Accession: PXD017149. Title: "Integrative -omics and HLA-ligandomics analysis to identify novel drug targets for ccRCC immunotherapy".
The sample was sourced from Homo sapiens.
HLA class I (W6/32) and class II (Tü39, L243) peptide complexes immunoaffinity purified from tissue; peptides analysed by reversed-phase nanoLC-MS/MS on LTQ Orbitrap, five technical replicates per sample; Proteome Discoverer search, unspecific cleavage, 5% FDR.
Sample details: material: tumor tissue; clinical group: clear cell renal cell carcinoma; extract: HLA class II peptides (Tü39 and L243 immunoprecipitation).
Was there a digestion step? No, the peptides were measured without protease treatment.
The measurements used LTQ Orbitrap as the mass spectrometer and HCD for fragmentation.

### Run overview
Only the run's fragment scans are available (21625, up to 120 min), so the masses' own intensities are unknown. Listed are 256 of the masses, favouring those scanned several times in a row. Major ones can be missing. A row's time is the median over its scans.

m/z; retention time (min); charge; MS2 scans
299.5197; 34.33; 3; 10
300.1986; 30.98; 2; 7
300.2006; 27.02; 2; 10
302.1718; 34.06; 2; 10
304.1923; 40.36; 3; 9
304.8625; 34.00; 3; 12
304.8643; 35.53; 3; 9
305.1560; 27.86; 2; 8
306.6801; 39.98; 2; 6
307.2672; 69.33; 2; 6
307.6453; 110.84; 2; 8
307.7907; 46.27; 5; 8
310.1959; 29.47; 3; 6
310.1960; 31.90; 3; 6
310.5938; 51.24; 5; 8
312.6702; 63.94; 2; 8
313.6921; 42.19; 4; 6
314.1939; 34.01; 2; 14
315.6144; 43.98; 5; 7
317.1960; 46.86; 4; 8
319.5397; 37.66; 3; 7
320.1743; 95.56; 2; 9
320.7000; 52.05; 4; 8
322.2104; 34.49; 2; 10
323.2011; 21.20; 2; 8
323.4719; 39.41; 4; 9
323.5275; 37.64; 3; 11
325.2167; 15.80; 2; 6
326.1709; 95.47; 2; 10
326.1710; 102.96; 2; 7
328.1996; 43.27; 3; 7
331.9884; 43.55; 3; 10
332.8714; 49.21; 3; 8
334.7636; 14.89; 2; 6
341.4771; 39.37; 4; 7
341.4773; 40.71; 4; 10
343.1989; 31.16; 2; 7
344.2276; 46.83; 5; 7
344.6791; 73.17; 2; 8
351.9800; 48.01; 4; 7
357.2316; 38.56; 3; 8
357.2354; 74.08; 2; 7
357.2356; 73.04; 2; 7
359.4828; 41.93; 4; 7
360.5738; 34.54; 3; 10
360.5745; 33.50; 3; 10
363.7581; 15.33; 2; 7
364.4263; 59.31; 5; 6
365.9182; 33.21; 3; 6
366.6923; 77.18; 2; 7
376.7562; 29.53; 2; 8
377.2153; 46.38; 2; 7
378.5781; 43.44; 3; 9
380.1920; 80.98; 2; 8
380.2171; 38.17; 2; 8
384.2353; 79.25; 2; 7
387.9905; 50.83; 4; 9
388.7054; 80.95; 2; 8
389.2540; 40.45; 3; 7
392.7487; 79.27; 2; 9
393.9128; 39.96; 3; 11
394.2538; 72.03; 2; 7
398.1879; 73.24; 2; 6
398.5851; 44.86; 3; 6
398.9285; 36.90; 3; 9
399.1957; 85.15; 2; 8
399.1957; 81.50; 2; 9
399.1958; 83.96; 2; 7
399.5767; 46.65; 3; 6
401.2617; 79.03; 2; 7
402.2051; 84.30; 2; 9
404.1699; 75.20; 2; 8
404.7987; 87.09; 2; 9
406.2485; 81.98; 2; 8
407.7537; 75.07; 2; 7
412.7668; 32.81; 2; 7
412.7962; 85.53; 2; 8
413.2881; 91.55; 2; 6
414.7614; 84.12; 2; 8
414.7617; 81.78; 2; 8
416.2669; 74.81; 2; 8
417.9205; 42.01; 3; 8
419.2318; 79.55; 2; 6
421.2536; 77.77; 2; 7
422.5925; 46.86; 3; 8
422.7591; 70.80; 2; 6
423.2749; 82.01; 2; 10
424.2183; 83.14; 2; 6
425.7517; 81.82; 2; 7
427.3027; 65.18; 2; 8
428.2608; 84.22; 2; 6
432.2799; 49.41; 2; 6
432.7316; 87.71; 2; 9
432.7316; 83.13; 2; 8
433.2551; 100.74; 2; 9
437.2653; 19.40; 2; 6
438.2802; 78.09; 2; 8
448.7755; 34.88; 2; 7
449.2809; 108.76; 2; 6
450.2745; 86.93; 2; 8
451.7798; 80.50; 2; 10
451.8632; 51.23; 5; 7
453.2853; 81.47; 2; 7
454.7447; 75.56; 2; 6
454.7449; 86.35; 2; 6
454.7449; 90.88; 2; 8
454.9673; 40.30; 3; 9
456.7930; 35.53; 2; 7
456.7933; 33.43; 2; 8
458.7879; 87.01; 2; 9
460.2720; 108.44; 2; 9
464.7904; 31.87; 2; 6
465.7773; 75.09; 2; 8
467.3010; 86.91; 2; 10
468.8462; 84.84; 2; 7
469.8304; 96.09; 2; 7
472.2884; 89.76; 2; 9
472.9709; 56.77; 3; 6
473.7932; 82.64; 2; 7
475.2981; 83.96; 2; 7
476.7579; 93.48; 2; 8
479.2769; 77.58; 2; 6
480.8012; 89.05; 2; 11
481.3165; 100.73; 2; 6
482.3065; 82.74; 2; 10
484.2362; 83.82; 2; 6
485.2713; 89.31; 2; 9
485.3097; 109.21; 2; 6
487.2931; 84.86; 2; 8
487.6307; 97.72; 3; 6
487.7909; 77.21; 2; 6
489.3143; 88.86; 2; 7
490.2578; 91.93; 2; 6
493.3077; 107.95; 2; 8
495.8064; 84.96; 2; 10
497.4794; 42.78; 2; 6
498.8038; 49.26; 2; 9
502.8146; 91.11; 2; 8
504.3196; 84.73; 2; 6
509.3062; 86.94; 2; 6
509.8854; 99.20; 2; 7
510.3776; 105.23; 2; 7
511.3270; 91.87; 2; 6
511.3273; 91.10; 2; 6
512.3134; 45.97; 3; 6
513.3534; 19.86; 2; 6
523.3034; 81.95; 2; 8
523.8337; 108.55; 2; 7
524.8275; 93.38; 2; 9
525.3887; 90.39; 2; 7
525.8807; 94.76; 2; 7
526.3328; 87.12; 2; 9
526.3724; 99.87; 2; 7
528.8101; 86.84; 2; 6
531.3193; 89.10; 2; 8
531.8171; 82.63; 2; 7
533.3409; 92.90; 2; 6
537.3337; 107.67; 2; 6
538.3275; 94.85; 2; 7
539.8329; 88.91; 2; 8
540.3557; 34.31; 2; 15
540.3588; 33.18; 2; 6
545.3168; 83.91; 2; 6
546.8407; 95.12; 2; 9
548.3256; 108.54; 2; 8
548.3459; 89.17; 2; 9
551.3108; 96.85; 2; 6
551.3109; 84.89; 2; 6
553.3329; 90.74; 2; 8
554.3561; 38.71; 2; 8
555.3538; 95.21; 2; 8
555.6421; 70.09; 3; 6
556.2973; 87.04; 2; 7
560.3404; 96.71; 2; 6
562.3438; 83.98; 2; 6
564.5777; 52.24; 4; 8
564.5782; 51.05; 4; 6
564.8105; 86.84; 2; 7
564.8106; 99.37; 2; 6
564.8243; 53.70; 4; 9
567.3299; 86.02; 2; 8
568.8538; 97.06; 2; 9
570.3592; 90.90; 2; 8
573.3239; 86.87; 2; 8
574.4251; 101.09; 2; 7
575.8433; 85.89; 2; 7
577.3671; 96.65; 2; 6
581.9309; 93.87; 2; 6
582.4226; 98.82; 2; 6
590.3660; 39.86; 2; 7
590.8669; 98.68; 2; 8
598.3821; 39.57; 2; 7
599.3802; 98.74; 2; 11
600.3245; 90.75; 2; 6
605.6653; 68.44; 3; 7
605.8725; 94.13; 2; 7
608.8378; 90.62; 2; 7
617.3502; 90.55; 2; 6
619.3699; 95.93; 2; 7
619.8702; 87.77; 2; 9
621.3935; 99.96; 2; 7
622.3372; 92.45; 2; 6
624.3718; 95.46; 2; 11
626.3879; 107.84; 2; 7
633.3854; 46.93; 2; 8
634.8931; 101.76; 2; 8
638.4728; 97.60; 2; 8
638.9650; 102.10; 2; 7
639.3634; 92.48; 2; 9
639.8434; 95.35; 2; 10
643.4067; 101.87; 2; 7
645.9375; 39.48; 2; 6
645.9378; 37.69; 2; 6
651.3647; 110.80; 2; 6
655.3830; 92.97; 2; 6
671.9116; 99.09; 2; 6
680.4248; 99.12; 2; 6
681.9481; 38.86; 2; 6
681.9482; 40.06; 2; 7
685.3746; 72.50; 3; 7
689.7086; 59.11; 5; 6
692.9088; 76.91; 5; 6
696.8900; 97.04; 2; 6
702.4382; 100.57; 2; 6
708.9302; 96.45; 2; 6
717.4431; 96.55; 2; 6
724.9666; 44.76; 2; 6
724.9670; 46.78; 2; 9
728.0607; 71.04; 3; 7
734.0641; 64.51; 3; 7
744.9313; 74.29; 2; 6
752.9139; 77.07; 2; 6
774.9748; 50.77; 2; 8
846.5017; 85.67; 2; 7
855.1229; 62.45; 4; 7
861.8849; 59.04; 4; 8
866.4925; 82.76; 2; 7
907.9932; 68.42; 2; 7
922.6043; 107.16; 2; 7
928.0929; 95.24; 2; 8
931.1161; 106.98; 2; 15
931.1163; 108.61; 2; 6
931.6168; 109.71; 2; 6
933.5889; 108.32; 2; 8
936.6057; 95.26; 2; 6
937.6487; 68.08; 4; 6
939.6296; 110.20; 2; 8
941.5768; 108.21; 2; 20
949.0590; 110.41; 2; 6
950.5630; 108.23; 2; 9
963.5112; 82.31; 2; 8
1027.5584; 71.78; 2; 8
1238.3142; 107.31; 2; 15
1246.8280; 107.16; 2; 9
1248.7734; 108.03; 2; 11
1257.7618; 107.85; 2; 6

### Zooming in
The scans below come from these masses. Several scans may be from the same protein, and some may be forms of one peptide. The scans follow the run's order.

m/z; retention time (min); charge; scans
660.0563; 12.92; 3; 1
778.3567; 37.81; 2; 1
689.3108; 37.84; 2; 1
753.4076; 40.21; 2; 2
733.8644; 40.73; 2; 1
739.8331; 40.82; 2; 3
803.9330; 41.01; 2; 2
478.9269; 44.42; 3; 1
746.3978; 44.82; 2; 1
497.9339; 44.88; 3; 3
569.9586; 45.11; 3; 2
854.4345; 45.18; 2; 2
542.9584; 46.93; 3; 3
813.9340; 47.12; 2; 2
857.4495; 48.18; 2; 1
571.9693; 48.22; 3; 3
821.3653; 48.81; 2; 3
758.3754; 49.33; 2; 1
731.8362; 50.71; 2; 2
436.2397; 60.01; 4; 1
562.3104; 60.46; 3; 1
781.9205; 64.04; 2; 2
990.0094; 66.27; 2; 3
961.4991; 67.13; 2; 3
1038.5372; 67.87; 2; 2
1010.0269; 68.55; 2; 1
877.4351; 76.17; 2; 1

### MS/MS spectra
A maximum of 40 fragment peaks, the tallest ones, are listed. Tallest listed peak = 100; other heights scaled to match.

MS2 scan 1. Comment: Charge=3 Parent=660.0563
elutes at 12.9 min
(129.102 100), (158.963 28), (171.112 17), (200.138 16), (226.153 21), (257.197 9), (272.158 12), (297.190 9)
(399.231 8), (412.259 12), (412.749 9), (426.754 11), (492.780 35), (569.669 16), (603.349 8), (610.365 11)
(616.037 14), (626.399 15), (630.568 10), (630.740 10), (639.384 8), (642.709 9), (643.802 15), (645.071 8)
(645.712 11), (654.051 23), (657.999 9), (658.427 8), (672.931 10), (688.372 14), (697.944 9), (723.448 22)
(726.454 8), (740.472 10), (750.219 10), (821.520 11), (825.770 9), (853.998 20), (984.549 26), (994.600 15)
Fragment annotation: 688.372 [y7], 984.549 [y10], 492.780 [y10²⁺], 853.998 [y18²⁺], 569.669 [y18³⁺], 603.349 [y19³⁺], 171.112 [b2], 272.158 [b3], 994.600 [b11], 654.051 [prec-H2O³⁺], 297.190 [PAK internal]
Peptide candidates:
  VATPGKKGAAIPAKGAKNGKN 0.60
From: Nucleolin (NCL, P19338), if the peptide is right

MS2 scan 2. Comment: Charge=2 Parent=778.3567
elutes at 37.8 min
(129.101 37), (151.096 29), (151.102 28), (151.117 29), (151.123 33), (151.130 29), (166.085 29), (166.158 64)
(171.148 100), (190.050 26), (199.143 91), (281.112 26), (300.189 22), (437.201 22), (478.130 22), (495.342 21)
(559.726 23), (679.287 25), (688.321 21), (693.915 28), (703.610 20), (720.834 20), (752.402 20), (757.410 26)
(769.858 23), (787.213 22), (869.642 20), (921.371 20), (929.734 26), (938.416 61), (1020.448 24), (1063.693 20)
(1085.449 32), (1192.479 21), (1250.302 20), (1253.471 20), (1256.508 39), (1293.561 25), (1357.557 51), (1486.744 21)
Fragment annotation: 166.085 [y1], 281.112 [y2], 437.201 [y4], 938.416 [y9], 1085.449 [y10], 1256.508 [y12], 1357.557 [y13], 679.287 [y13²⁺], 199.143 [b2], 300.189 [b3], 1293.561 [y13-CH4SO], 171.148 [a2]
Peptide candidates:
  VVTGNM[Oxidation]GSNDKVGDF 0.99
From: Desmoglein-1 (DSG1, Q02413), a common contaminant

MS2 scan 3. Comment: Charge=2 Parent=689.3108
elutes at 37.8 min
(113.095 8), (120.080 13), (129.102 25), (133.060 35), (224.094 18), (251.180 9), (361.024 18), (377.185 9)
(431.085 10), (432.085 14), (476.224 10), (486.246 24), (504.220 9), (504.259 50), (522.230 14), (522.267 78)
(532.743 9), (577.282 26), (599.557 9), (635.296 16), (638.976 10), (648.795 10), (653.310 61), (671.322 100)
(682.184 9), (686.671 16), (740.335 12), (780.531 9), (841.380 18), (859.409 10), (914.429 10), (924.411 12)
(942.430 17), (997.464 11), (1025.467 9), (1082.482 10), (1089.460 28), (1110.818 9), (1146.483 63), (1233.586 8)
Fragment annotation: 133.060 [y1], 476.224 [b4], 740.335 [b6], 841.380 [b7], 942.430 [b8], 1089.460 [b9], 1146.483 [b10], 924.411 [b8-H2O], 1025.467 [b9-CH4SO], 1082.482 [b10-CH4SO], 914.429 [a8], 522.267 [RYTT internal], 120.080 [imm F]
Peptide candidates:
  GDFRYTTTM[Oxidation]GVN 0.99
From: Complement C1r subcomponent (C1R, P00736)

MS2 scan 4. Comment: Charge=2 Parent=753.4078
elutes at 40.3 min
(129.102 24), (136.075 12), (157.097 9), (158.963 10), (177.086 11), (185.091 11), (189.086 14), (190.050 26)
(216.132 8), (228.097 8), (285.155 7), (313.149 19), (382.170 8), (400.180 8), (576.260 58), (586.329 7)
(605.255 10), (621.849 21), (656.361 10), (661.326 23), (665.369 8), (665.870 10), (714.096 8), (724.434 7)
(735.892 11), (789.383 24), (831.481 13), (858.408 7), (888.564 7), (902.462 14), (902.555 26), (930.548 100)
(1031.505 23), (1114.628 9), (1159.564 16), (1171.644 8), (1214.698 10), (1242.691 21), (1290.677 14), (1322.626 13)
Fragment annotation: 177.086 [y2], 576.260 [y7], 1290.677 [y14], 216.132 [b2], 831.481 [b8], 930.548 [b9], 1114.628 [b11], 1171.644 [b12], 586.329 [b12²⁺], 1242.691 [b13], 621.849 [b13²⁺], 665.369 [b14²⁺], 656.361 [b14-H2O²⁺], 902.555 [a9], 1214.698 [a13], 157.097 [PS-CO internal], 185.091 [PS internal], 189.086 [ST internal], 313.149 [PSGA internal], 400.180 [PSGAS internal], 665.870 [b14²⁺ iso1]
Peptide candidates:
  SKGLFRAAVPSGASTG 0.90
From: Alpha-enolase (ENO1, P06733)

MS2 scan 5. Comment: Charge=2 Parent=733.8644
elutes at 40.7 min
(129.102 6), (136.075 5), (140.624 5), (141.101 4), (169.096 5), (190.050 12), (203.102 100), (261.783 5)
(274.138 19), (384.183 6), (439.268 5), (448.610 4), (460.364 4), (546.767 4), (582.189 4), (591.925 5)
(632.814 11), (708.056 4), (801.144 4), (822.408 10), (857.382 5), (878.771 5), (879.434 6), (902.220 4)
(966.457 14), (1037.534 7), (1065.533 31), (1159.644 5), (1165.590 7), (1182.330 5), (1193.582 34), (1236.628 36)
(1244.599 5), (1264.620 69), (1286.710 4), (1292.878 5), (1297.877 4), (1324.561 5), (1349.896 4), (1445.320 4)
Fragment annotation: 203.102 [y2], 274.138 [y3], 822.408 [b7], 879.434 [b8], 966.457 [b9], 1065.533 [b10], 1193.582 [b11], 1264.620 [b12], 632.814 [b12²⁺], 384.183 [y4-H2O], 1037.534 [a10], 1165.590 [a11], 1236.628 [a12], 141.101 [AP-CO internal], 169.096 [AP internal], 136.075 [imm Y]
Peptide candidates:
  STNYRSLGSVQAPS 0.90
From: Keratin, type I cytoskeletal 18 (KRT18, P05783) (or a close relative)

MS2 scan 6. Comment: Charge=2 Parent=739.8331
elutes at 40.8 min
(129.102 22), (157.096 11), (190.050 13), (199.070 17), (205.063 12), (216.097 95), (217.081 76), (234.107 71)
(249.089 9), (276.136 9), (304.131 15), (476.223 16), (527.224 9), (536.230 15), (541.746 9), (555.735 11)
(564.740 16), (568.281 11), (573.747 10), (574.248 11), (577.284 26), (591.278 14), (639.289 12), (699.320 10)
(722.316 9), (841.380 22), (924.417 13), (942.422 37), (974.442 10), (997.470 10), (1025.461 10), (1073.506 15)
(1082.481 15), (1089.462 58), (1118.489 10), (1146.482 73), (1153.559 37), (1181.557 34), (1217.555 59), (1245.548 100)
Against scan 3, the neutral mass is about 101.04 Da heavier. The peaks in common include scan 3's b4, b7, b8, b9 and b10. Moved by the same mass: scan 3's y1 to 234.107 (y2 here).
Fragment annotation: 234.107 [y2], 476.223 [b4], 639.289 [b5], 841.380 [b7], 942.422 [b8], 1089.462 [b9], 1146.482 [b10], 573.747 [b10²⁺], 1245.548 [b11], 216.097 [y2-H2O], 217.081 [y2-NH3], 722.316 [b6-H2O], 924.417 [b8-H2O], 1025.461 [b9-CH4SO], 536.230 [b9-H2O²⁺], 1082.481 [b10-CH4SO], 564.740 [b10-H2O²⁺], 1181.557 [b11-CH4SO], 1118.489 [a10], 1217.555 [a11], 129.102 [GV-CO internal], 157.096 [GV internal], 205.063 [M[Oxidation]G internal], 249.089 [TM[Oxidation] internal], 304.131 [M[Oxidation]GV internal], 568.281 [FRYT internal], 574.248 [b10²⁺ iso1]
Peptide candidates:
  GDFRYTTTM[Oxidation]GVNT 0.99
From: Complement C1r subcomponent (C1R, P00736)

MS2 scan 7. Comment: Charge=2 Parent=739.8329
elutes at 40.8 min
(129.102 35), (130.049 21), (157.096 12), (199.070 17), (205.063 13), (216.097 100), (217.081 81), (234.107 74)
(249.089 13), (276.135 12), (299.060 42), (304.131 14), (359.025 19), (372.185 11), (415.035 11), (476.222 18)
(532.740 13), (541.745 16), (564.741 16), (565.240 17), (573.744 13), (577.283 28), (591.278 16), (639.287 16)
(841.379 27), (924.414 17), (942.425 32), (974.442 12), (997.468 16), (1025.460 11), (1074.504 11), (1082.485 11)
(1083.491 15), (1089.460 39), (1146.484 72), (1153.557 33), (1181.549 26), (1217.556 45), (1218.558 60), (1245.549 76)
Same precursor as scan 6 and at about the same time. The peaks in common include scan 6's b5, b7, b8, b9, b10, b10²⁺, b11 and y2.
Fragment annotation: 234.107 [y2], 476.222 [b4], 639.287 [b5], 841.379 [b7], 942.425 [b8], 1089.460 [b9], 1146.484 [b10], 573.744 [b10²⁺], 1245.549 [b11], 216.097 [y2-H2O], 217.081 [y2-NH3], 372.185 [y4-H2O], 924.414 [b8-H2O], 1025.460 [b9-CH4SO], 1082.485 [b10-CH4SO], 564.741 [b10-H2O²⁺], 1181.549 [b11-CH4SO], 1217.556 [a11], 129.102 [GV-CO internal], 157.096 [GV internal], 205.063 [M[Oxidation]G internal], 249.089 [TM[Oxidation] internal], 304.131 [M[Oxidation]GV internal], 565.240 [b10-H2O²⁺ iso1], 1083.491 [b10-CH4SO iso1], 1218.558 [a11 iso1]
Peptide candidates:
  GDFRYTTTM[Oxidation]GVNT 0.99
From: Complement C1r subcomponent (C1R, P00736)

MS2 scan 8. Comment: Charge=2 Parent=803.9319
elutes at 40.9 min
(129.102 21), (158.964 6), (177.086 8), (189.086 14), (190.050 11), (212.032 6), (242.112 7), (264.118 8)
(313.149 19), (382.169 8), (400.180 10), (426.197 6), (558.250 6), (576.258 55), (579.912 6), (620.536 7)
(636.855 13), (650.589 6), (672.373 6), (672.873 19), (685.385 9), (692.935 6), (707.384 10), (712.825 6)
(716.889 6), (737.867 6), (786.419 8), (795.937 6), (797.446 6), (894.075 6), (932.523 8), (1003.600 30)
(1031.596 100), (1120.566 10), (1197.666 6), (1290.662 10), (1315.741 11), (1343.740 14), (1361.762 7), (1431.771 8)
Relative to scan 4, this peptide measures about 101.05 Da heavier. Recurring here: scan 4's y2, y7 and y14. Shifted by that mass, divided by the ion's charge: that scan's b8 to 932.523 (b9 here), b9 to 1031.596 (b10 here), b12²⁺ to 636.855 (b13²⁺ here), b13 to 1343.740 (b14 here), b13²⁺ to 672.373 (b14²⁺ here).
Fragment annotation: 177.086 [y2], 264.118 [y3], 576.258 [y7], 1120.566 [y12], 1290.662 [y14], 189.086 [b2], 932.523 [b9], 1031.596 [b10], 636.855 [b13²⁺], 1343.740 [b14], 672.373 [b14²⁺], 558.250 [y7-H2O], 1197.666 [b12-H2O], 707.384 [b15-NH3²⁺], 1003.600 [a10], 1315.741 [a14], 242.112 [PSG internal], 313.149 [PSGA internal], 400.180 [PSGAS internal]
Peptide candidates:
  TSKGLFRAAVPSGASTG 0.99
From: Alpha-enolase (ENO1, P06733)

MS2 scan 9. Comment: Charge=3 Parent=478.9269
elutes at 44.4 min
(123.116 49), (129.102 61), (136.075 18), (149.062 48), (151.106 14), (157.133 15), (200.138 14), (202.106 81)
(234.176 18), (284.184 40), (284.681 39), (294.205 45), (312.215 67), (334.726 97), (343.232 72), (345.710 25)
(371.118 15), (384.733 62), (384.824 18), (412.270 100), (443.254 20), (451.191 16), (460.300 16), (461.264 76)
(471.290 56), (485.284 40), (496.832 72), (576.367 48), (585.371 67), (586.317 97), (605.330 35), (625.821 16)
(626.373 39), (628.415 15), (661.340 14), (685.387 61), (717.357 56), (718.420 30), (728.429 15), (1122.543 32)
Fragment annotation: 343.232 [y3], 471.290 [y5], 586.317 [y6], 717.357 [y7], 1122.543 [y10], 625.821 [y11²⁺], 661.340 [y12²⁺], 605.330 [b5], 129.102 [y1-H2O], 157.133 [a2], 136.075 [imm Y]
Peptide candidates:
  IAKYEIMDGAPVK 0.99
From: Vacuolar protein sorting-associated protein 26A (VPS26A, O75436)

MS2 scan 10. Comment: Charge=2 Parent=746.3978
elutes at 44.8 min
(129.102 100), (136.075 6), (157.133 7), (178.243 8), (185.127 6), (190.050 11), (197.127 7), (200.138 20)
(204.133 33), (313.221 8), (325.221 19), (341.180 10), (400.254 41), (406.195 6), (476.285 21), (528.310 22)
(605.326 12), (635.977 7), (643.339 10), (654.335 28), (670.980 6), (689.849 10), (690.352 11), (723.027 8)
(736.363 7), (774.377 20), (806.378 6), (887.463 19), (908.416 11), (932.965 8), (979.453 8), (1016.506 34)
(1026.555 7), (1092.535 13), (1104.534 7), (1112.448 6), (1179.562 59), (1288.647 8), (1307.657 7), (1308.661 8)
Relative to scan 9, this peptide measures about 57.02 Da heavier. Shared peaks include that scan's b5. Moved by the same mass: scan 9's y3 to 400.254 (y4 here), y5 to 528.310 (y6 here), y6 to 643.339 (y7 here), y7 to 774.377 (y8 here), y10 to 1179.562 (y11 here).
Fragment annotation: 204.133 [y2], 400.254 [y4], 528.310 [y6], 643.339 [y7], 774.377 [y8], 887.463 [y9], 1016.506 [y10], 1179.562 [y11], 1307.657 [y12], 654.335 [y12²⁺], 689.849 [y13²⁺], 185.127 [b2], 313.221 [b3], 476.285 [b4], 605.326 [b5], 1092.535 [b10], 1288.647 [b12], 157.133 [a2], 197.127 [PV internal], 200.138 [AK internal], 325.221 [PVK internal], 406.195 [YEI internal], 136.075 [imm Y], 690.352 [y13²⁺ iso1], 1308.661 [y12 iso1]
Peptide candidates:
  IAKYEIMDGAPVKG 0.99
From: Vacuolar protein sorting-associated protein 26A (VPS26A, O75436)

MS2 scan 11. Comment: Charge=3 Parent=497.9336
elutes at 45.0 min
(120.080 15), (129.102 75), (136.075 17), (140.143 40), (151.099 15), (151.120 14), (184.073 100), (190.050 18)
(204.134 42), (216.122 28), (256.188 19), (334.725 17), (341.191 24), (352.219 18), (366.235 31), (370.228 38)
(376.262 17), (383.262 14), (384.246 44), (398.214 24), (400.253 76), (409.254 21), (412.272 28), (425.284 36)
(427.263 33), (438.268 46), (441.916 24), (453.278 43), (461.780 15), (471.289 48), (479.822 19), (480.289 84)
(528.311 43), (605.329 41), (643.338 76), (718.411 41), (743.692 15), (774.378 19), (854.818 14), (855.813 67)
The same neutral mass as scan 10, at another charge and at about the same time. Recurring here: scan 10's b5, y2, y4, y6, y7 and y8.
Fragment annotation: 204.134 [y2], 400.253 [y4], 471.289 [y5], 528.311 [y6], 643.338 [y7], 774.378 [y8], 605.329 [b5], 718.411 [b6], 136.075 [imm Y]
Peptide candidates:
  IAKYEIMDGAPVKG 0.99
From: Vacuolar protein sorting-associated protein 26A (VPS26A, O75436)

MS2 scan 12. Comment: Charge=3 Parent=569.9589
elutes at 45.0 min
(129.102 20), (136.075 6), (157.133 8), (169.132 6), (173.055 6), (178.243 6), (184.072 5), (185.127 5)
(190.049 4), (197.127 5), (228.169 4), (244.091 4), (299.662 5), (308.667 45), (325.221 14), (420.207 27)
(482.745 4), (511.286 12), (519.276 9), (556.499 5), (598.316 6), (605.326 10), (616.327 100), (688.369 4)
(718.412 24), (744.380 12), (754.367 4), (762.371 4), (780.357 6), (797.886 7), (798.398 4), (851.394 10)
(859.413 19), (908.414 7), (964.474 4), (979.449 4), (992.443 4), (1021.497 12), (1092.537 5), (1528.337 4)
Compared with scan 10, this peptide measures about 216.07 Da heavier. Recurring here: that scan's b2, b5 and b10. Moved by the same mass, divided by the ion's charge: that scan's y2 to 420.207 (y4 here), y4 to 616.327 (y6 here), y6 to 744.380 (y8 here), y7 to 859.413 (y9 here), y12²⁺ to 762.371 (y14²⁺ here).
Fragment annotation: 420.207 [y4], 519.276 [y5], 616.327 [y6], 308.667 [y6²⁺], 744.380 [y8], 859.413 [y9], 762.371 [y14²⁺], 797.886 [y15²⁺], 185.127 [b2], 605.326 [b5], 718.412 [b6], 964.474 [b8], 482.745 [b8²⁺], 1021.497 [b9], 1092.537 [b10], 598.316 [y6-H2O], 299.662 [y6-H2O²⁺], 157.133 [a2], 169.132 [PV-CO internal], 173.055 [DG internal], 197.127 [PV internal], 228.169 [VK internal], 244.091 [DGA internal], 325.221 [PVK internal], 511.286 [PVKGE internal], 136.075 [imm Y], 798.398 [y15²⁺ iso1]
Peptide candidates:
  IAKYEIMDGAPVKGES 0.99
From: Vacuolar protein sorting-associated protein 26A (VPS26A, O75436)

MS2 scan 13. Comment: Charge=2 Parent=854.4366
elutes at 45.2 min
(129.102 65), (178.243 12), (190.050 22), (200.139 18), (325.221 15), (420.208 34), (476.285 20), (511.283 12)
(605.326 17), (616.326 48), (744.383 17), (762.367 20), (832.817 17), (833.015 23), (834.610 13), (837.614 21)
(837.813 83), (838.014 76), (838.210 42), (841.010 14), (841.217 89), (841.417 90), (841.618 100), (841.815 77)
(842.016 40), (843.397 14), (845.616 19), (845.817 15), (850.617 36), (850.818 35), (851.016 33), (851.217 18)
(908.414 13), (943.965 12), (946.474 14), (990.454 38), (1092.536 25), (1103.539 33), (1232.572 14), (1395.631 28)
The same neutral mass as scan 12, in a different charge state and at about the same time. Shared peaks include scan 12's b5, b10, y4, y6, y8 and y14²⁺.
Fragment annotation: 420.208 [y4], 616.326 [y6], 744.383 [y8], 990.454 [y10], 1103.539 [y11], 1232.572 [y12], 1395.631 [y13], 762.367 [y14²⁺], 476.285 [b4], 605.326 [b5], 1092.536 [b10], 946.474 [b8-H2O], 325.221 [PVK internal], 511.283 [PVKGE internal]
Peptide candidates:
  IAKYEIMDGAPVKGES 0.99
From: Vacuolar protein sorting-associated protein 26A (VPS26A, O75436)

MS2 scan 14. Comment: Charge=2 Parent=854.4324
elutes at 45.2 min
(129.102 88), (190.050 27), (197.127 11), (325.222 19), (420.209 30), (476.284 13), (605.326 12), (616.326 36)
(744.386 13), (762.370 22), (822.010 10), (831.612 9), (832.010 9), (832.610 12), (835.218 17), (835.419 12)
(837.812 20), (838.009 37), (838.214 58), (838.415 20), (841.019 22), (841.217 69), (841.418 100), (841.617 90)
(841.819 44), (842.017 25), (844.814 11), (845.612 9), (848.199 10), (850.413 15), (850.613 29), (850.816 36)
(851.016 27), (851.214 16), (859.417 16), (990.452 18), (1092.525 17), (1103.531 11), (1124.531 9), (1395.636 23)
The same neutral mass as scan 12, at another charge and at about the same time. Shared peaks include that scan's b5, b10, y4, y6, y8, y9 and y14²⁺.
Fragment annotation: 420.209 [y4], 616.326 [y6], 744.386 [y8], 859.417 [y9], 990.452 [y10], 1103.531 [y11], 1395.636 [y13], 762.370 [y14²⁺], 476.284 [b4], 605.326 [b5], 1092.525 [b10], 325.222 [PVK internal]
Peptide candidates:
  IAKYEIMDGAPVKGES 0.99
From: Vacuolar protein sorting-associated protein 26A (VPS26A, O75436)

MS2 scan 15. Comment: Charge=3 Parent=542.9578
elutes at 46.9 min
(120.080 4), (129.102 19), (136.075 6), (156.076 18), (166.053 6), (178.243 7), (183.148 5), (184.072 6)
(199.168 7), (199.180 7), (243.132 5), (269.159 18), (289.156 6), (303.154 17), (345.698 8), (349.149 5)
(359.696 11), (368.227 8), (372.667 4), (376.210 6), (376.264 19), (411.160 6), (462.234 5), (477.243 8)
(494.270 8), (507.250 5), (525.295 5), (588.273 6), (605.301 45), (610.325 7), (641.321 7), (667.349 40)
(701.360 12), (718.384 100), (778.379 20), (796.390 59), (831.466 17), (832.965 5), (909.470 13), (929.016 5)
Fragment annotation: 156.076 [y1], 269.159 [y2], 368.227 [y3], 610.325 [y5], 667.349 [y6], 796.390 [y7], 909.470 [y8], 477.243 [b4], 605.301 [b5], 303.154 [b5²⁺], 718.384 [b6], 359.696 [b6²⁺], 831.466 [b7], 778.379 [y7-H2O], 120.080 [b2-H2O²⁺], 588.273 [b5-NH3], 701.360 [b6-NH3], 243.132 [IE internal], 349.149 [QGY internal], 462.234 [GYQL internal], 136.075 [imm Y]
Peptide candidates:
  KQGYQLIEGNQVLH 0.99
From: Complement C1r subcomponent (C1R, P00736)

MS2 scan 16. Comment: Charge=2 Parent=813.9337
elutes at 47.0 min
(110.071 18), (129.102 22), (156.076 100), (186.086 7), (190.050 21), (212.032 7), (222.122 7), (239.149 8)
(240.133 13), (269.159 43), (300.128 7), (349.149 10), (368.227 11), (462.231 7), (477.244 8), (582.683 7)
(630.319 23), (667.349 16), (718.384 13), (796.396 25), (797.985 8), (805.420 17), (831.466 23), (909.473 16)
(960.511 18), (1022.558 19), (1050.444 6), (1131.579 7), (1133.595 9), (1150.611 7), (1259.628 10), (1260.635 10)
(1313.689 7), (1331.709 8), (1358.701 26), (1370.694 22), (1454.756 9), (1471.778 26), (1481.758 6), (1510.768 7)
The same neutral mass as scan 15, at another charge and at about the same time. Recurring here: scan 15's b6, b7, y1, y2, y3, y6, y7 and y8.
Fragment annotation: 156.076 [y1], 269.159 [y2], 368.227 [y3], 667.349 [y6], 796.396 [y7], 909.473 [y8], 1022.558 [y9], 1150.611 [y10], 1313.689 [y11], 1370.694 [y12], 477.244 [b4], 718.384 [b6], 831.466 [b7], 960.511 [b8], 1131.579 [b10], 1259.628 [b11], 630.319 [b11²⁺], 1358.701 [b12], 1471.778 [b13], 1133.595 [y10-NH3], 239.149 [b2-H2O], 240.133 [b2-NH3], 1454.756 [b13-NH3], 805.420 [prec-NH3²⁺], 186.086 [QG internal], 300.128 [GNQ internal], 349.149 [QGY internal], 462.231 [GYQL internal], 110.071 [imm H], 1260.635 [b11 iso1]
Peptide candidates:
  KQGYQLIEGNQVLH 0.99
From: Complement C1r subcomponent (C1R, P00736)

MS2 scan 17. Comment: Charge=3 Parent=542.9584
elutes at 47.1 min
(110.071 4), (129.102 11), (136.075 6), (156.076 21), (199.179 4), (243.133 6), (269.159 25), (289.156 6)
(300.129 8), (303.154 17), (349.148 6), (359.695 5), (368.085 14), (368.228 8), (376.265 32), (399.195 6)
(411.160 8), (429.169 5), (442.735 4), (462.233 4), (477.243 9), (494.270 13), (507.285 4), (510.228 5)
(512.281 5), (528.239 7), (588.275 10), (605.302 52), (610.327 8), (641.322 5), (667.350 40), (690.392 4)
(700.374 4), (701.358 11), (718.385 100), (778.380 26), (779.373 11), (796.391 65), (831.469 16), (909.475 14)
Same neutral mass as scan 16, in a different charge state and at about the same time. Recurring here: that scan's b6, b7, y1, y2, y3, y6, y7 and y8.
Fragment annotation: 156.076 [y1], 269.159 [y2], 368.228 [y3], 610.327 [y5], 667.350 [y6], 796.391 [y7], 909.475 [y8], 477.243 [b4], 605.302 [b5], 303.154 [b5²⁺], 718.385 [b6], 359.695 [b6²⁺], 831.469 [b7], 778.380 [y7-H2O], 588.275 [b5-NH3], 700.374 [b6-H2O], 701.358 [b6-NH3], 690.392 [a6], 243.133 [IE internal], 300.129 [GNQ internal], 349.148 [QGY internal], 399.195 [GNQV internal], 429.169 [EGNQ internal], 462.233 [GYQL internal], 110.071 [imm H], 136.075 [imm Y], 779.373 [y7-H2O iso1]
Peptide candidates:
  KQGYQLIEGNQVLH 0.99
From: Complement C1r subcomponent (C1R, P00736)

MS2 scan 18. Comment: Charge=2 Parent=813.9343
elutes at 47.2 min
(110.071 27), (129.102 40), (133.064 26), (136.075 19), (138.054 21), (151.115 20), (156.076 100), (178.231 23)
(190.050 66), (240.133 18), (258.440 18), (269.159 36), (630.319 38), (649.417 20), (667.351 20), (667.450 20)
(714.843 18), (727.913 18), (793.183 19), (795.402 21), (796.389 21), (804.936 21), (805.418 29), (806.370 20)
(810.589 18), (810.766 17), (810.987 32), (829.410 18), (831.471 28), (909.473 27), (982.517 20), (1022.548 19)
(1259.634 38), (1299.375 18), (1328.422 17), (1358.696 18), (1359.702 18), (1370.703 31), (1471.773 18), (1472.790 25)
The same neutral mass as scan 17, in a different charge state and at about the same time. Shared peaks include scan 17's b7, y1, y2, y6, y7 and y8.
Fragment annotation: 156.076 [y1], 269.159 [y2], 667.351 [y6], 796.389 [y7], 909.473 [y8], 1022.548 [y9], 1370.703 [y12], 831.471 [b7], 1259.634 [b11], 630.319 [b11²⁺], 1358.696 [b12], 1471.773 [b13], 240.133 [b2-NH3], 805.418 [prec-NH3²⁺], 110.071 [imm H], 136.075 [imm Y], 1359.702 [b12 iso1], 1472.790 [b13 iso1]
Peptide candidates:
  KQGYQLIEGNQVLH 0.99
From: Complement C1r subcomponent (C1R, P00736)

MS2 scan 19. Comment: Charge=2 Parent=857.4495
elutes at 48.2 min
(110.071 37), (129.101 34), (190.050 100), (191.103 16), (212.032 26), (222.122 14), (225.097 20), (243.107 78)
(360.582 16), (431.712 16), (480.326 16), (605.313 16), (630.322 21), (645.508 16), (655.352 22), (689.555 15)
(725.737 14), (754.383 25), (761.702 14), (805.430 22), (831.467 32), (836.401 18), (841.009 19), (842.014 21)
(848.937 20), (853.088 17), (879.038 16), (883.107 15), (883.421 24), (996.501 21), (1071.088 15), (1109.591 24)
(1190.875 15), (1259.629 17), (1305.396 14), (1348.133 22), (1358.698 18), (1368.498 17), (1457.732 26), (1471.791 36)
Compared with scan 18, this peptide measures about 87.03 Da heavier. Recurring here: scan 18's b7, b11, b11²⁺, b12 and b13. Moved by the same mass: that scan's y1 to 243.107 (y2 here), y6 to 754.383 (y7 here), y7 to 883.421 (y8 here), y8 to 996.501 (y9 here), y9 to 1109.591 (y10 here).
Fragment annotation: 243.107 [y2], 754.383 [y7], 883.421 [y8], 996.501 [y9], 1109.591 [y10], 1457.732 [y13], 831.467 [b7], 1259.629 [b11], 630.322 [b11²⁺], 1358.698 [b12], 1471.791 [b13], 225.097 [y2-H2O], 848.937 [prec-NH3²⁺], 110.071 [imm H]
Peptide candidates:
  KQGYQLIEGNQVLHS 0.99
From: Complement C1r subcomponent (C1R, P00736)

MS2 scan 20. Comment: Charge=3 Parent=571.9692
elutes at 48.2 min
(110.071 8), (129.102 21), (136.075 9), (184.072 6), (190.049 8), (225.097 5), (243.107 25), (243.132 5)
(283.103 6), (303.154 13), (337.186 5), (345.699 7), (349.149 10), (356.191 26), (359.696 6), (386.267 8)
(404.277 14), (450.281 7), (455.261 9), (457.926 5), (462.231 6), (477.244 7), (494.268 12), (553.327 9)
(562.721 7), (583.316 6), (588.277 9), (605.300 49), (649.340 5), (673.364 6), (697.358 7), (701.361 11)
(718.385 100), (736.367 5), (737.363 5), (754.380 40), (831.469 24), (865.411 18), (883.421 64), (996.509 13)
Same neutral mass as scan 19, at another charge and at about the same time. Recurring here: that scan's b7, y2, y7, y8 and y9.
Fragment annotation: 243.107 [y2], 356.191 [y3], 455.261 [y4], 583.316 [y5], 697.358 [y6], 754.380 [y7], 883.421 [y8], 996.509 [y9], 477.244 [b4], 605.300 [b5], 303.154 [b5²⁺], 718.385 [b6], 359.696 [b6²⁺], 831.469 [b7], 225.097 [y2-H2O], 736.367 [y7-H2O], 865.411 [y8-H2O], 588.277 [b5-NH3], 701.361 [b6-NH3], 243.132 [IE internal], 349.149 [QGY internal], 462.231 [GYQL internal], 110.071 [imm H], 136.075 [imm Y]
Peptide candidates:
  KQGYQLIEGNQVLHS 0.99
From: Complement C1r subcomponent (C1R, P00736)

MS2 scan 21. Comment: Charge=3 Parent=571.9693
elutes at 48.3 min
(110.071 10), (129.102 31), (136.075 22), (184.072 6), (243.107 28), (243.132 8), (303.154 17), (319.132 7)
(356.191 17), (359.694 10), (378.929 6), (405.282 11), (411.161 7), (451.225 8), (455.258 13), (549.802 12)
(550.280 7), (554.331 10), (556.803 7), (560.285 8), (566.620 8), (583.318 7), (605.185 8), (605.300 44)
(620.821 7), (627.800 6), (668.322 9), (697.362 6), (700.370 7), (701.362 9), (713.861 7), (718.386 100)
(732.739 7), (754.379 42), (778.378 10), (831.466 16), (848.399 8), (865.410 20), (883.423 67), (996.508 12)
The same precursor as scan 20 and at about the same time. Shared peaks include scan 20's y2, y3, y4, y5, y6, y7, y8 and y9.
Fragment annotation: 243.107 [y2], 356.191 [y3], 455.258 [y4], 583.318 [y5], 697.362 [y6], 754.379 [y7], 883.423 [y8], 996.508 [y9], 605.300 [b5], 303.154 [b5²⁺], 718.386 [b6], 359.694 [b6²⁺], 831.466 [b7], 865.410 [y8-H2O], 700.370 [b6-H2O], 701.362 [b6-NH3], 243.132 [IE internal], 110.071 [imm H], 136.075 [imm Y]
Peptide candidates:
  KQGYQLIEGNQVLHS 0.99
From: Complement C1r subcomponent (C1R, P00736)

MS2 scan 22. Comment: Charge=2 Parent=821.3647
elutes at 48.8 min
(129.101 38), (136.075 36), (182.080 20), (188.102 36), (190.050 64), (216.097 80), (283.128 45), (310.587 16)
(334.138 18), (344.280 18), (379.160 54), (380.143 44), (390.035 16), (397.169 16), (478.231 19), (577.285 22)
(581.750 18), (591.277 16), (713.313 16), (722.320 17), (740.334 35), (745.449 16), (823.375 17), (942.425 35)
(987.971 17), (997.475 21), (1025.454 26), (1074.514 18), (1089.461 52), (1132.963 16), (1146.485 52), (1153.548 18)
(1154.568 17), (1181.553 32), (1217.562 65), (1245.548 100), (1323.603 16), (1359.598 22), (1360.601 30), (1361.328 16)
Against scan 6, the neutral mass is about 163.06 Da heavier. The peaks in common include scan 6's b8, b9, b10 and b11. Shifted by that mass: that scan's y2 to 397.169 (y3 here).
Fragment annotation: 182.080 [y1], 283.128 [y2], 397.169 [y3], 740.334 [b6], 942.425 [b8], 1089.461 [b9], 1146.485 [b10], 1245.548 [b11], 1359.598 [b12], 379.160 [y3-H2O], 380.143 [y3-NH3], 478.231 [y4-H2O], 722.320 [b6-H2O], 823.375 [b7-H2O], 1025.454 [b9-CH4SO], 1181.553 [b11-CH4SO], 1217.562 [a11], 188.102 [NT-CO internal], 216.097 [NT internal], 136.075 [imm Y], 1360.601 [b12 iso1]
Peptide candidates:
  GDFRYTTTM[Oxidation]GVNTY 0.99
From: Complement C1r subcomponent (C1R, P00736)

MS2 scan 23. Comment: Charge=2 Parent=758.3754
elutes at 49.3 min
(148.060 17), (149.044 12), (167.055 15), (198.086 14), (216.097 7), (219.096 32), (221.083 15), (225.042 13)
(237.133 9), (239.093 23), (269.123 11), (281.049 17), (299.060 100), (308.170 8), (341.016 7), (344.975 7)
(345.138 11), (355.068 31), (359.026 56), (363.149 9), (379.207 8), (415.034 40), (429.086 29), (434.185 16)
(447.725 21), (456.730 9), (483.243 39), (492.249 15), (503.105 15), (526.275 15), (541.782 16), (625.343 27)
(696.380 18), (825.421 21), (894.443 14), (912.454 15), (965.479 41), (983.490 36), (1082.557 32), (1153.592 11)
Fragment annotation: 148.060 [y1], 219.096 [y2], 363.149 [y4], 434.185 [y5], 237.133 [b2], 308.170 [b3], 379.207 [b4], 526.275 [b5], 625.343 [b6], 696.380 [b7], 825.421 [b8], 912.454 [b9], 456.730 [b9²⁺], 983.490 [b10], 492.249 [b10²⁺], 1082.557 [b11], 541.782 [b11²⁺], 1153.592 [b12], 345.138 [y4-H2O], 894.443 [b9-H2O], 447.725 [b9-H2O²⁺], 965.479 [b10-H2O], 483.243 [b10-H2O²⁺], 198.086 [AGS-H2O internal], 216.097 [AGS internal]
Peptide candidates:
  VHAAFVAESAVAGSAE 0.99
From: Cytochrome b-c1 complex subunit 2, mitochondrial (UQCRC2, P22695)

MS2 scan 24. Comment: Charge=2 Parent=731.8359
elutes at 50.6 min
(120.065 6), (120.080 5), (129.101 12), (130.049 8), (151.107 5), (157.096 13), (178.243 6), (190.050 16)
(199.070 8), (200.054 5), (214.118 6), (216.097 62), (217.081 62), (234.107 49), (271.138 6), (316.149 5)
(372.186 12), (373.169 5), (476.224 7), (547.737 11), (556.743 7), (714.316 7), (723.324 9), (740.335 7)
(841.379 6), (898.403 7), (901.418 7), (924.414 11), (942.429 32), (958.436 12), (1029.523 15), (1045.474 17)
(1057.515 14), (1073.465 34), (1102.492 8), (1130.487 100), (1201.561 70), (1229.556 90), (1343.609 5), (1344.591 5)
Relative to scan 7, the neutral mass is about 15.99 Da lighter. Shared peaks include scan 7's b4, b7, b8 and y2. Shifted by that mass: that scan's b9 to 1073.465, b10 to 1130.487, b11 to 1229.556.
Fragment annotation: 120.065 [y1], 234.107 [y2], 723.324 [y7], 476.224 [b4], 740.335 [b6], 841.379 [b7], 942.429 [b8], 1073.465 [b9], 1130.487 [b10], 1229.556 [b11], 1343.609 [b12], 216.097 [y2-H2O], 217.081 [y2-NH3], 316.149 [y3-NH3], 372.186 [y4-H2O], 373.169 [y4-NH3], 924.414 [b8-H2O], 556.743 [b10-H2O²⁺], 1045.474 [a9], 1102.492 [a10], 1201.561 [a11], 129.101 [GV-CO internal], 157.096 [GV internal], 214.118 [VN internal], 271.138 [GVN internal], 120.080 [imm F], 1344.591 [b12 iso1]
Peptide candidates:
  GDFRYTTTMGVNT 0.99
From: Complement C1r subcomponent (C1R, P00736)

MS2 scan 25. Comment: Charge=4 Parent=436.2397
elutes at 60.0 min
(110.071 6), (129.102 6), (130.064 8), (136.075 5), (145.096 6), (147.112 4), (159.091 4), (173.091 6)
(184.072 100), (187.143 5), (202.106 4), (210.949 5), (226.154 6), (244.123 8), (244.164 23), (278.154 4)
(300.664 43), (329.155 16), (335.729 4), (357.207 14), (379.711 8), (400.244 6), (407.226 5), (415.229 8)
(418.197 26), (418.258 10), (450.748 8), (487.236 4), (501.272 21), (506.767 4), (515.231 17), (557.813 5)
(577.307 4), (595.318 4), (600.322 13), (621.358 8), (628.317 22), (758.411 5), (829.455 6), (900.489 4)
Fragment annotation: 147.112 [y1], 244.164 [y2], 407.226 [y3], 621.358 [y5], 758.411 [y6], 379.711 [y6²⁺], 829.455 [y7], 415.229 [y7²⁺], 900.489 [y8], 450.748 [y8²⁺], 501.272 [y9²⁺], 557.813 [y10²⁺], 329.155 [b3], 515.231 [b4], 628.317 [b5], 129.102 [y1-H2O], 226.154 [y2-H2O], 487.236 [a4], 600.322 [a5], 357.207 [LTAA internal], 110.071 [imm H], 136.075 [imm Y], 159.091 [imm W]
Peptide candidates:
  GDRWILTAAHTLYPK 0.85
  GDRWILTAAHTIYPK 0.15
From: Complement C1r subcomponent (C1R, P00736) (or a close relative)

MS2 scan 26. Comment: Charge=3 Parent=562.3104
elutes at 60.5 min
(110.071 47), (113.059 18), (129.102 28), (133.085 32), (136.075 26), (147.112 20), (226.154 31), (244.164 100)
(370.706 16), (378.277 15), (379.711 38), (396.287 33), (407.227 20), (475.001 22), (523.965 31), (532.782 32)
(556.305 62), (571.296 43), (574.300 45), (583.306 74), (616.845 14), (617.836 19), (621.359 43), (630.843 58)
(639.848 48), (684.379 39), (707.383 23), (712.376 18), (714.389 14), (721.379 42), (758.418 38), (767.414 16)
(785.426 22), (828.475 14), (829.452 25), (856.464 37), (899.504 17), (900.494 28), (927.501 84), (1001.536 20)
Compared with scan 25, this peptide measures about 57.02 Da lighter. Recurring here: that scan's y1, y2, y3, y5, y6, y6²⁺, y7 and y8. Shifted by that mass: scan 25's b5 to 571.296 (b4 here).
Fragment annotation: 147.112 [y1], 244.164 [y2], 407.227 [y3], 621.359 [y5], 758.418 [y6], 379.711 [y6²⁺], 829.452 [y7], 900.494 [y8], 1001.536 [y9], 523.965 [y13³⁺], 571.296 [b4], 684.379 [b5], 785.426 [b6], 856.464 [b7], 927.501 [b8], 532.782 [b9²⁺], 583.306 [b10²⁺], 639.848 [b11²⁺], 721.379 [b12²⁺], 129.102 [y1-H2O], 226.154 [y2-H2O], 370.706 [y6-H2O²⁺], 767.414 [b6-H2O], 574.300 [b10-H2O²⁺], 630.843 [b11-H2O²⁺], 712.376 [b12-H2O²⁺], 828.475 [a7], 899.504 [a8], 556.305 [prec-H2O³⁺], 110.071 [imm H], 136.075 [imm Y]
Peptide candidates:
  DRWILTAAHTLYPK 0.85
  DRWILTAAHTIYPK 0.15
From: Complement C1r subcomponent (C1R, P00736) (or a close relative)

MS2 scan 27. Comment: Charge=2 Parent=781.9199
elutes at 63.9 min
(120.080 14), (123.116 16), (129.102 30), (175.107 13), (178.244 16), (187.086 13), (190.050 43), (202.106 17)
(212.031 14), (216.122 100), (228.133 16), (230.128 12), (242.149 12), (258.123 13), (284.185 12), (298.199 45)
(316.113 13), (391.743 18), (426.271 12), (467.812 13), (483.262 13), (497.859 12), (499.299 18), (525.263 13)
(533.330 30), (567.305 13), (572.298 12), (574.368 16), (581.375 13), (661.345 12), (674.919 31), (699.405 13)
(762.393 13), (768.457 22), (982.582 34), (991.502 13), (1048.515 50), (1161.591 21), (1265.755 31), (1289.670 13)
Fragment annotation: 175.107 [y2], 258.123 [b2], 661.345 [b5], 762.393 [b6], 991.502 [b9], 1048.515 [b10], 1161.591 [b11], 1289.670 [b12], 572.298 [b11-H2O²⁺], 230.128 [a2], 242.149 [AGI internal], 120.080 [imm F]
Peptide candidates:
  AWQKFTASAGIQVVG 0.99
From: Alpha-enolase (ENO1, P06733)

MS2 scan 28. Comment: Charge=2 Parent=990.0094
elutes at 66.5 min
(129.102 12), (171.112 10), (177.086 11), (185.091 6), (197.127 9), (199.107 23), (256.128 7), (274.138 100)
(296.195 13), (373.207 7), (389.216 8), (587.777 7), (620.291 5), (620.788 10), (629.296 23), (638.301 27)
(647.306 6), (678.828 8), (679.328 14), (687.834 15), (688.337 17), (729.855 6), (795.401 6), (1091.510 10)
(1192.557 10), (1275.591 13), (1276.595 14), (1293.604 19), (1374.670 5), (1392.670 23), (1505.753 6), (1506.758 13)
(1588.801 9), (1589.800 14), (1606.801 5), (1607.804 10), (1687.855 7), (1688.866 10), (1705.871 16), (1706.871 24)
Fragment annotation: 177.086 [y2], 274.138 [y3], 373.207 [y4], 389.216 [b3], 1091.510 [b9], 1192.557 [b10], 1293.604 [b11], 647.306 [b11²⁺], 1392.670 [b12], 1505.753 [b13], 1606.801 [b14], 1705.871 [b15], 256.128 [y3-H2O], 587.777 [b10-H2O²⁺], 1275.591 [b11-H2O], 638.301 [b11-H2O²⁺], 1374.670 [b12-H2O], 687.834 [b12-H2O²⁺], 1588.801 [b14-H2O], 1687.855 [b15-H2O], 171.112 [PT-CO internal], 197.127 [VP internal], 199.107 [PT internal], 688.337 [b12-H2O²⁺ iso1], 1276.595 [b11-H2O iso1], 1589.800 [b14-H2O iso1], 1688.866 [b15-H2O iso1], 1706.871 [b15 iso1]
Peptide candidates:
  KPYPNNFETTTVITVPTG 0.99
From: Complement C1r subcomponent (C1R, P00736)

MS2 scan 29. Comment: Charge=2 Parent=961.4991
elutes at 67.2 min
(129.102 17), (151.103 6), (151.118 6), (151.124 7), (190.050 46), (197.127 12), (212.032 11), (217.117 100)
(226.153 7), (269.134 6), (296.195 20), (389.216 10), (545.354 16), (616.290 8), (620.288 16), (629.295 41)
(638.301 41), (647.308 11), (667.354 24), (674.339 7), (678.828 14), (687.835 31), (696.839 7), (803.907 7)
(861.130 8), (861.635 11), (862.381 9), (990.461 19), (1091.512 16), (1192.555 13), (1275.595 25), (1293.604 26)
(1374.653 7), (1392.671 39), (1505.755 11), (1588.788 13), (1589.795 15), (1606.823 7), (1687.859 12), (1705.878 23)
Relative to scan 28, this peptide measures about 57.02 Da lighter. The peaks in common include that scan's b3, b9, b10, b11, b11²⁺, b12, b13 and b15. Moved by the same mass: that scan's y3 to 217.117 (y2 here).
Fragment annotation: 217.117 [y2], 226.153 [b2], 389.216 [b3], 990.461 [b8], 1091.512 [b9], 1192.555 [b10], 1293.604 [b11], 647.308 [b11²⁺], 1392.671 [b12], 696.839 [b12²⁺], 1505.755 [b13], 803.907 [b14²⁺], 1705.878 [b15], 1275.595 [b11-H2O], 638.301 [b11-H2O²⁺], 1374.653 [b12-H2O], 687.835 [b12-H2O²⁺], 1588.788 [b14-H2O], 1687.859 [b15-H2O], 197.127 [VP internal], 1589.795 [b14-H2O iso1]
Peptide candidates:
  KPYPNNFETTTVITVPT 0.99
From: Complement C1r subcomponent (C1R, P00736)

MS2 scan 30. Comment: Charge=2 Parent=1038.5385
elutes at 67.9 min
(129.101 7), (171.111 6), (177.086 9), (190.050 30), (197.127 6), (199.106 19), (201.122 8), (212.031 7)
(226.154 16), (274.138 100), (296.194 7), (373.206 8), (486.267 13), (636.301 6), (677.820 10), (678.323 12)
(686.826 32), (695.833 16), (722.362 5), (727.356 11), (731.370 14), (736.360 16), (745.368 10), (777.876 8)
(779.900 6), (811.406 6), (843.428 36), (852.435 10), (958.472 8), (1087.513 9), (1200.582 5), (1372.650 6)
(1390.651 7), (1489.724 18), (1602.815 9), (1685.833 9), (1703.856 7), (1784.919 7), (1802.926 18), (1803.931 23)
Relative to scan 28, the neutral mass is about 97.06 Da heavier. The peaks in common include that scan's y2, y3 and y4. Shifted by that mass, divided by the ion's charge: scan 28's b3 to 486.267 (b4 here), b11 to 1390.651 (b12 here), b11²⁺ to 695.833 (b12²⁺ here), b12 to 1489.724 (b13 here), b13 to 1602.815 (b14 here).
Fragment annotation: 177.086 [y2], 274.138 [y3], 373.206 [y4], 226.154 [b2], 486.267 [b4], 811.406 [b7], 958.472 [b8], 1087.513 [b9], 1390.651 [b12], 695.833 [b12²⁺], 1489.724 [b13], 745.368 [b13²⁺], 1602.815 [b14], 1703.856 [b15], 852.435 [b15²⁺], 1802.926 [b16], 636.301 [b11-H2O²⁺], 1372.650 [b12-H2O], 686.826 [b12-H2O²⁺], 736.360 [b13-H2O²⁺], 1685.833 [b15-H2O], 843.428 [b15-H2O²⁺], 1784.919 [b16-H2O], 171.111 [PT-CO internal], 197.127 [VP internal], 199.106 [PT internal], 201.122 [TV internal], 1803.931 [b16 iso1]
Peptide candidates:
  PKPYPNNFETTTVITVPTG 0.99
From: Complement C1r subcomponent (C1R, P00736)

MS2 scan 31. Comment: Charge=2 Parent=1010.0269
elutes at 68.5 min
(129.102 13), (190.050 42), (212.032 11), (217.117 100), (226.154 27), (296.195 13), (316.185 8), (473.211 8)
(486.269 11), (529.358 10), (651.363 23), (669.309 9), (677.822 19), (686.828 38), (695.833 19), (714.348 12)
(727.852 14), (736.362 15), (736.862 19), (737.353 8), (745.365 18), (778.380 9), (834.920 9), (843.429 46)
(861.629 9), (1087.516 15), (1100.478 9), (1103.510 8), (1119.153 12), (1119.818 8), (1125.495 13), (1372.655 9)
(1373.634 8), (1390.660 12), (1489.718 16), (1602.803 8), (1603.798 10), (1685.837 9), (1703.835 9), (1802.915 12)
Compared with scan 30, the neutral mass is about 57.02 Da lighter. The peaks in common include scan 30's b4, b9, b12, b12²⁺, b13, b13²⁺, b14 and b16. Shifted by that mass: that scan's y3 to 217.117 (y2 here), y4 to 316.185 (y3 here).
Fragment annotation: 217.117 [y2], 316.185 [y3], 226.154 [b2], 486.269 [b4], 1087.516 [b9], 1390.660 [b12], 695.833 [b12²⁺], 1489.718 [b13], 745.365 [b13²⁺], 1602.803 [b14], 1802.915 [b16], 1372.655 [b12-H2O], 1373.634 [b12-NH3], 686.828 [b12-H2O²⁺], 736.362 [b13-H2O²⁺], 1685.837 [b15-H2O], 843.429 [b15-H2O²⁺], 473.211 [PNNF internal], 736.862 [b13-H2O²⁺ iso1], 737.353 [b13-H2O²⁺ iso2], 1603.798 [b14 iso1]
Peptide candidates:
  PKPYPNNFETTTVITVPT 0.90
From: Complement C1r subcomponent (C1R, P00736)

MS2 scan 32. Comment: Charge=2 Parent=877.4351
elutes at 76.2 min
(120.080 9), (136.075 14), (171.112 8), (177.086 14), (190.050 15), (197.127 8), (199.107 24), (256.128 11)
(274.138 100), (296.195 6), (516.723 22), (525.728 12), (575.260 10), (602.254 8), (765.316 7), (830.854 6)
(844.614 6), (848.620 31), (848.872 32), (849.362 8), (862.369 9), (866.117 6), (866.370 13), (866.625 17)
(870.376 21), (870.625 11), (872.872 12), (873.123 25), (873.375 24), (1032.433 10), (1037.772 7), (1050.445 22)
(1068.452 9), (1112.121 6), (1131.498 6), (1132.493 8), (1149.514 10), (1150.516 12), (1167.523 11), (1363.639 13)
Against scan 28, this peptide measures about 225.15 Da lighter. The peaks in common include that scan's y2 and y3. Shifted by that mass: that scan's b9 to 866.370 (b7 here), b11 to 1068.452 (b9 here), b12 to 1167.523 (b10 here).
Fragment annotation: 177.086 [y2], 274.138 [y3], 765.316 [b6], 866.370 [b7], 1068.452 [b9], 1167.523 [b10], 256.128 [y3-H2O], 1050.445 [b9-H2O], 1149.514 [b10-H2O], 1363.639 [b12-H2O], 171.112 [PT-CO internal], 197.127 [VP internal], 199.107 [PT internal], 602.254 [PNNFE internal], 120.080 [imm F], 136.075 [imm Y], 1150.516 [b10-H2O iso1]
Peptide candidates:
  YPNNFETTTVITVPTG 0.90
From: Complement C1r subcomponent (C1R, P00736)

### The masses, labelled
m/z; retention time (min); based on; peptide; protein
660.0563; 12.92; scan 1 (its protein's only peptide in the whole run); VATPGKKGAAIPAKGAKNGKN (uncertain); NCL, if the peptide is right (rests on one peptide)
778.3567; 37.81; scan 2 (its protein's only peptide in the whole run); VVTGNM[Oxidation]GSNDKVGDF; DSG1, a contaminant (rests on one peptide)
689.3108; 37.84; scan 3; GDFRYTTTM[Oxidation]GVN; C1R
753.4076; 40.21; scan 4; SKGLFRAAVPSGASTG; ENO1
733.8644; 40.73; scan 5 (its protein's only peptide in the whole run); STNYRSLGSVQAPS; KRT18 (or a close relative) (rests on one peptide)
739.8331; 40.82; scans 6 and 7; GDFRYTTTM[Oxidation]GVNT; C1R
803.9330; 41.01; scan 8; TSKGLFRAAVPSGASTG; ENO1
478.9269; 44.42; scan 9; IAKYEIMDGAPVK; VPS26A
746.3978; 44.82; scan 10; IAKYEIMDGAPVKG; VPS26A
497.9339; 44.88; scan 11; IAKYEIMDGAPVKG; VPS26A
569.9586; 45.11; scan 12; IAKYEIMDGAPVKGES; VPS26A
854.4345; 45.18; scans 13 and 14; IAKYEIMDGAPVKGES; VPS26A
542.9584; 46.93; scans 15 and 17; KQGYQLIEGNQVLH; C1R
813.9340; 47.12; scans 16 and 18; KQGYQLIEGNQVLH; C1R
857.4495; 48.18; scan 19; KQGYQLIEGNQVLHS; C1R
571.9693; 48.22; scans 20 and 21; KQGYQLIEGNQVLHS; C1R
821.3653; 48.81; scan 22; GDFRYTTTM[Oxidation]GVNTY; C1R
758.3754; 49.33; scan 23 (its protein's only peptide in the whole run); VHAAFVAESAVAGSAE; UQCRC2 (rests on one peptide)
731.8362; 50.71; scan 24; GDFRYTTTMGVNT; C1R
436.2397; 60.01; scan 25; GDRWILTAAHTLYPK; C1R (or a close relative)
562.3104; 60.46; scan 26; DRWILTAAHTLYPK; C1R (or a close relative)
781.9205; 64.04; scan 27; AWQKFTASAGIQVVG; ENO1
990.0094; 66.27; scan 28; KPYPNNFETTTVITVPTG; C1R
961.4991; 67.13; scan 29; KPYPNNFETTTVITVPT; C1R
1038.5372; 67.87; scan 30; PKPYPNNFETTTVITVPTG; C1R
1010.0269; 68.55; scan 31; PKPYPNNFETTTVITVPT; C1R
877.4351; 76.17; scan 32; YPNNFETTTVITVPTG; C1R

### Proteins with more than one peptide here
- Scans 3, 6, 7, 15, 16, 17, 18, 19, 20, 21, 22, 24, 25, 26, 28, 29, 30, 31 and 32: 12 peptides of Complement C1r subcomponent (C1R, P00736). These scans cover residues 35-53, 339-353, 385-398 and 493-507 of its 705 residues. 2 of the peptides could also come from a close relative.
- Scans 4, 8 and 27: 3 peptides of Alpha-enolase (ENO1, P06733). These scans cover residues 26-42 and 303-317 of its 434 residues.
- Scans 9, 10, 11, 12, 13 and 14: 3 peptides of Vacuolar protein sorting-associated protein 26A (VPS26A, O75436). These scans cover residues 230-245 of its 327 residues.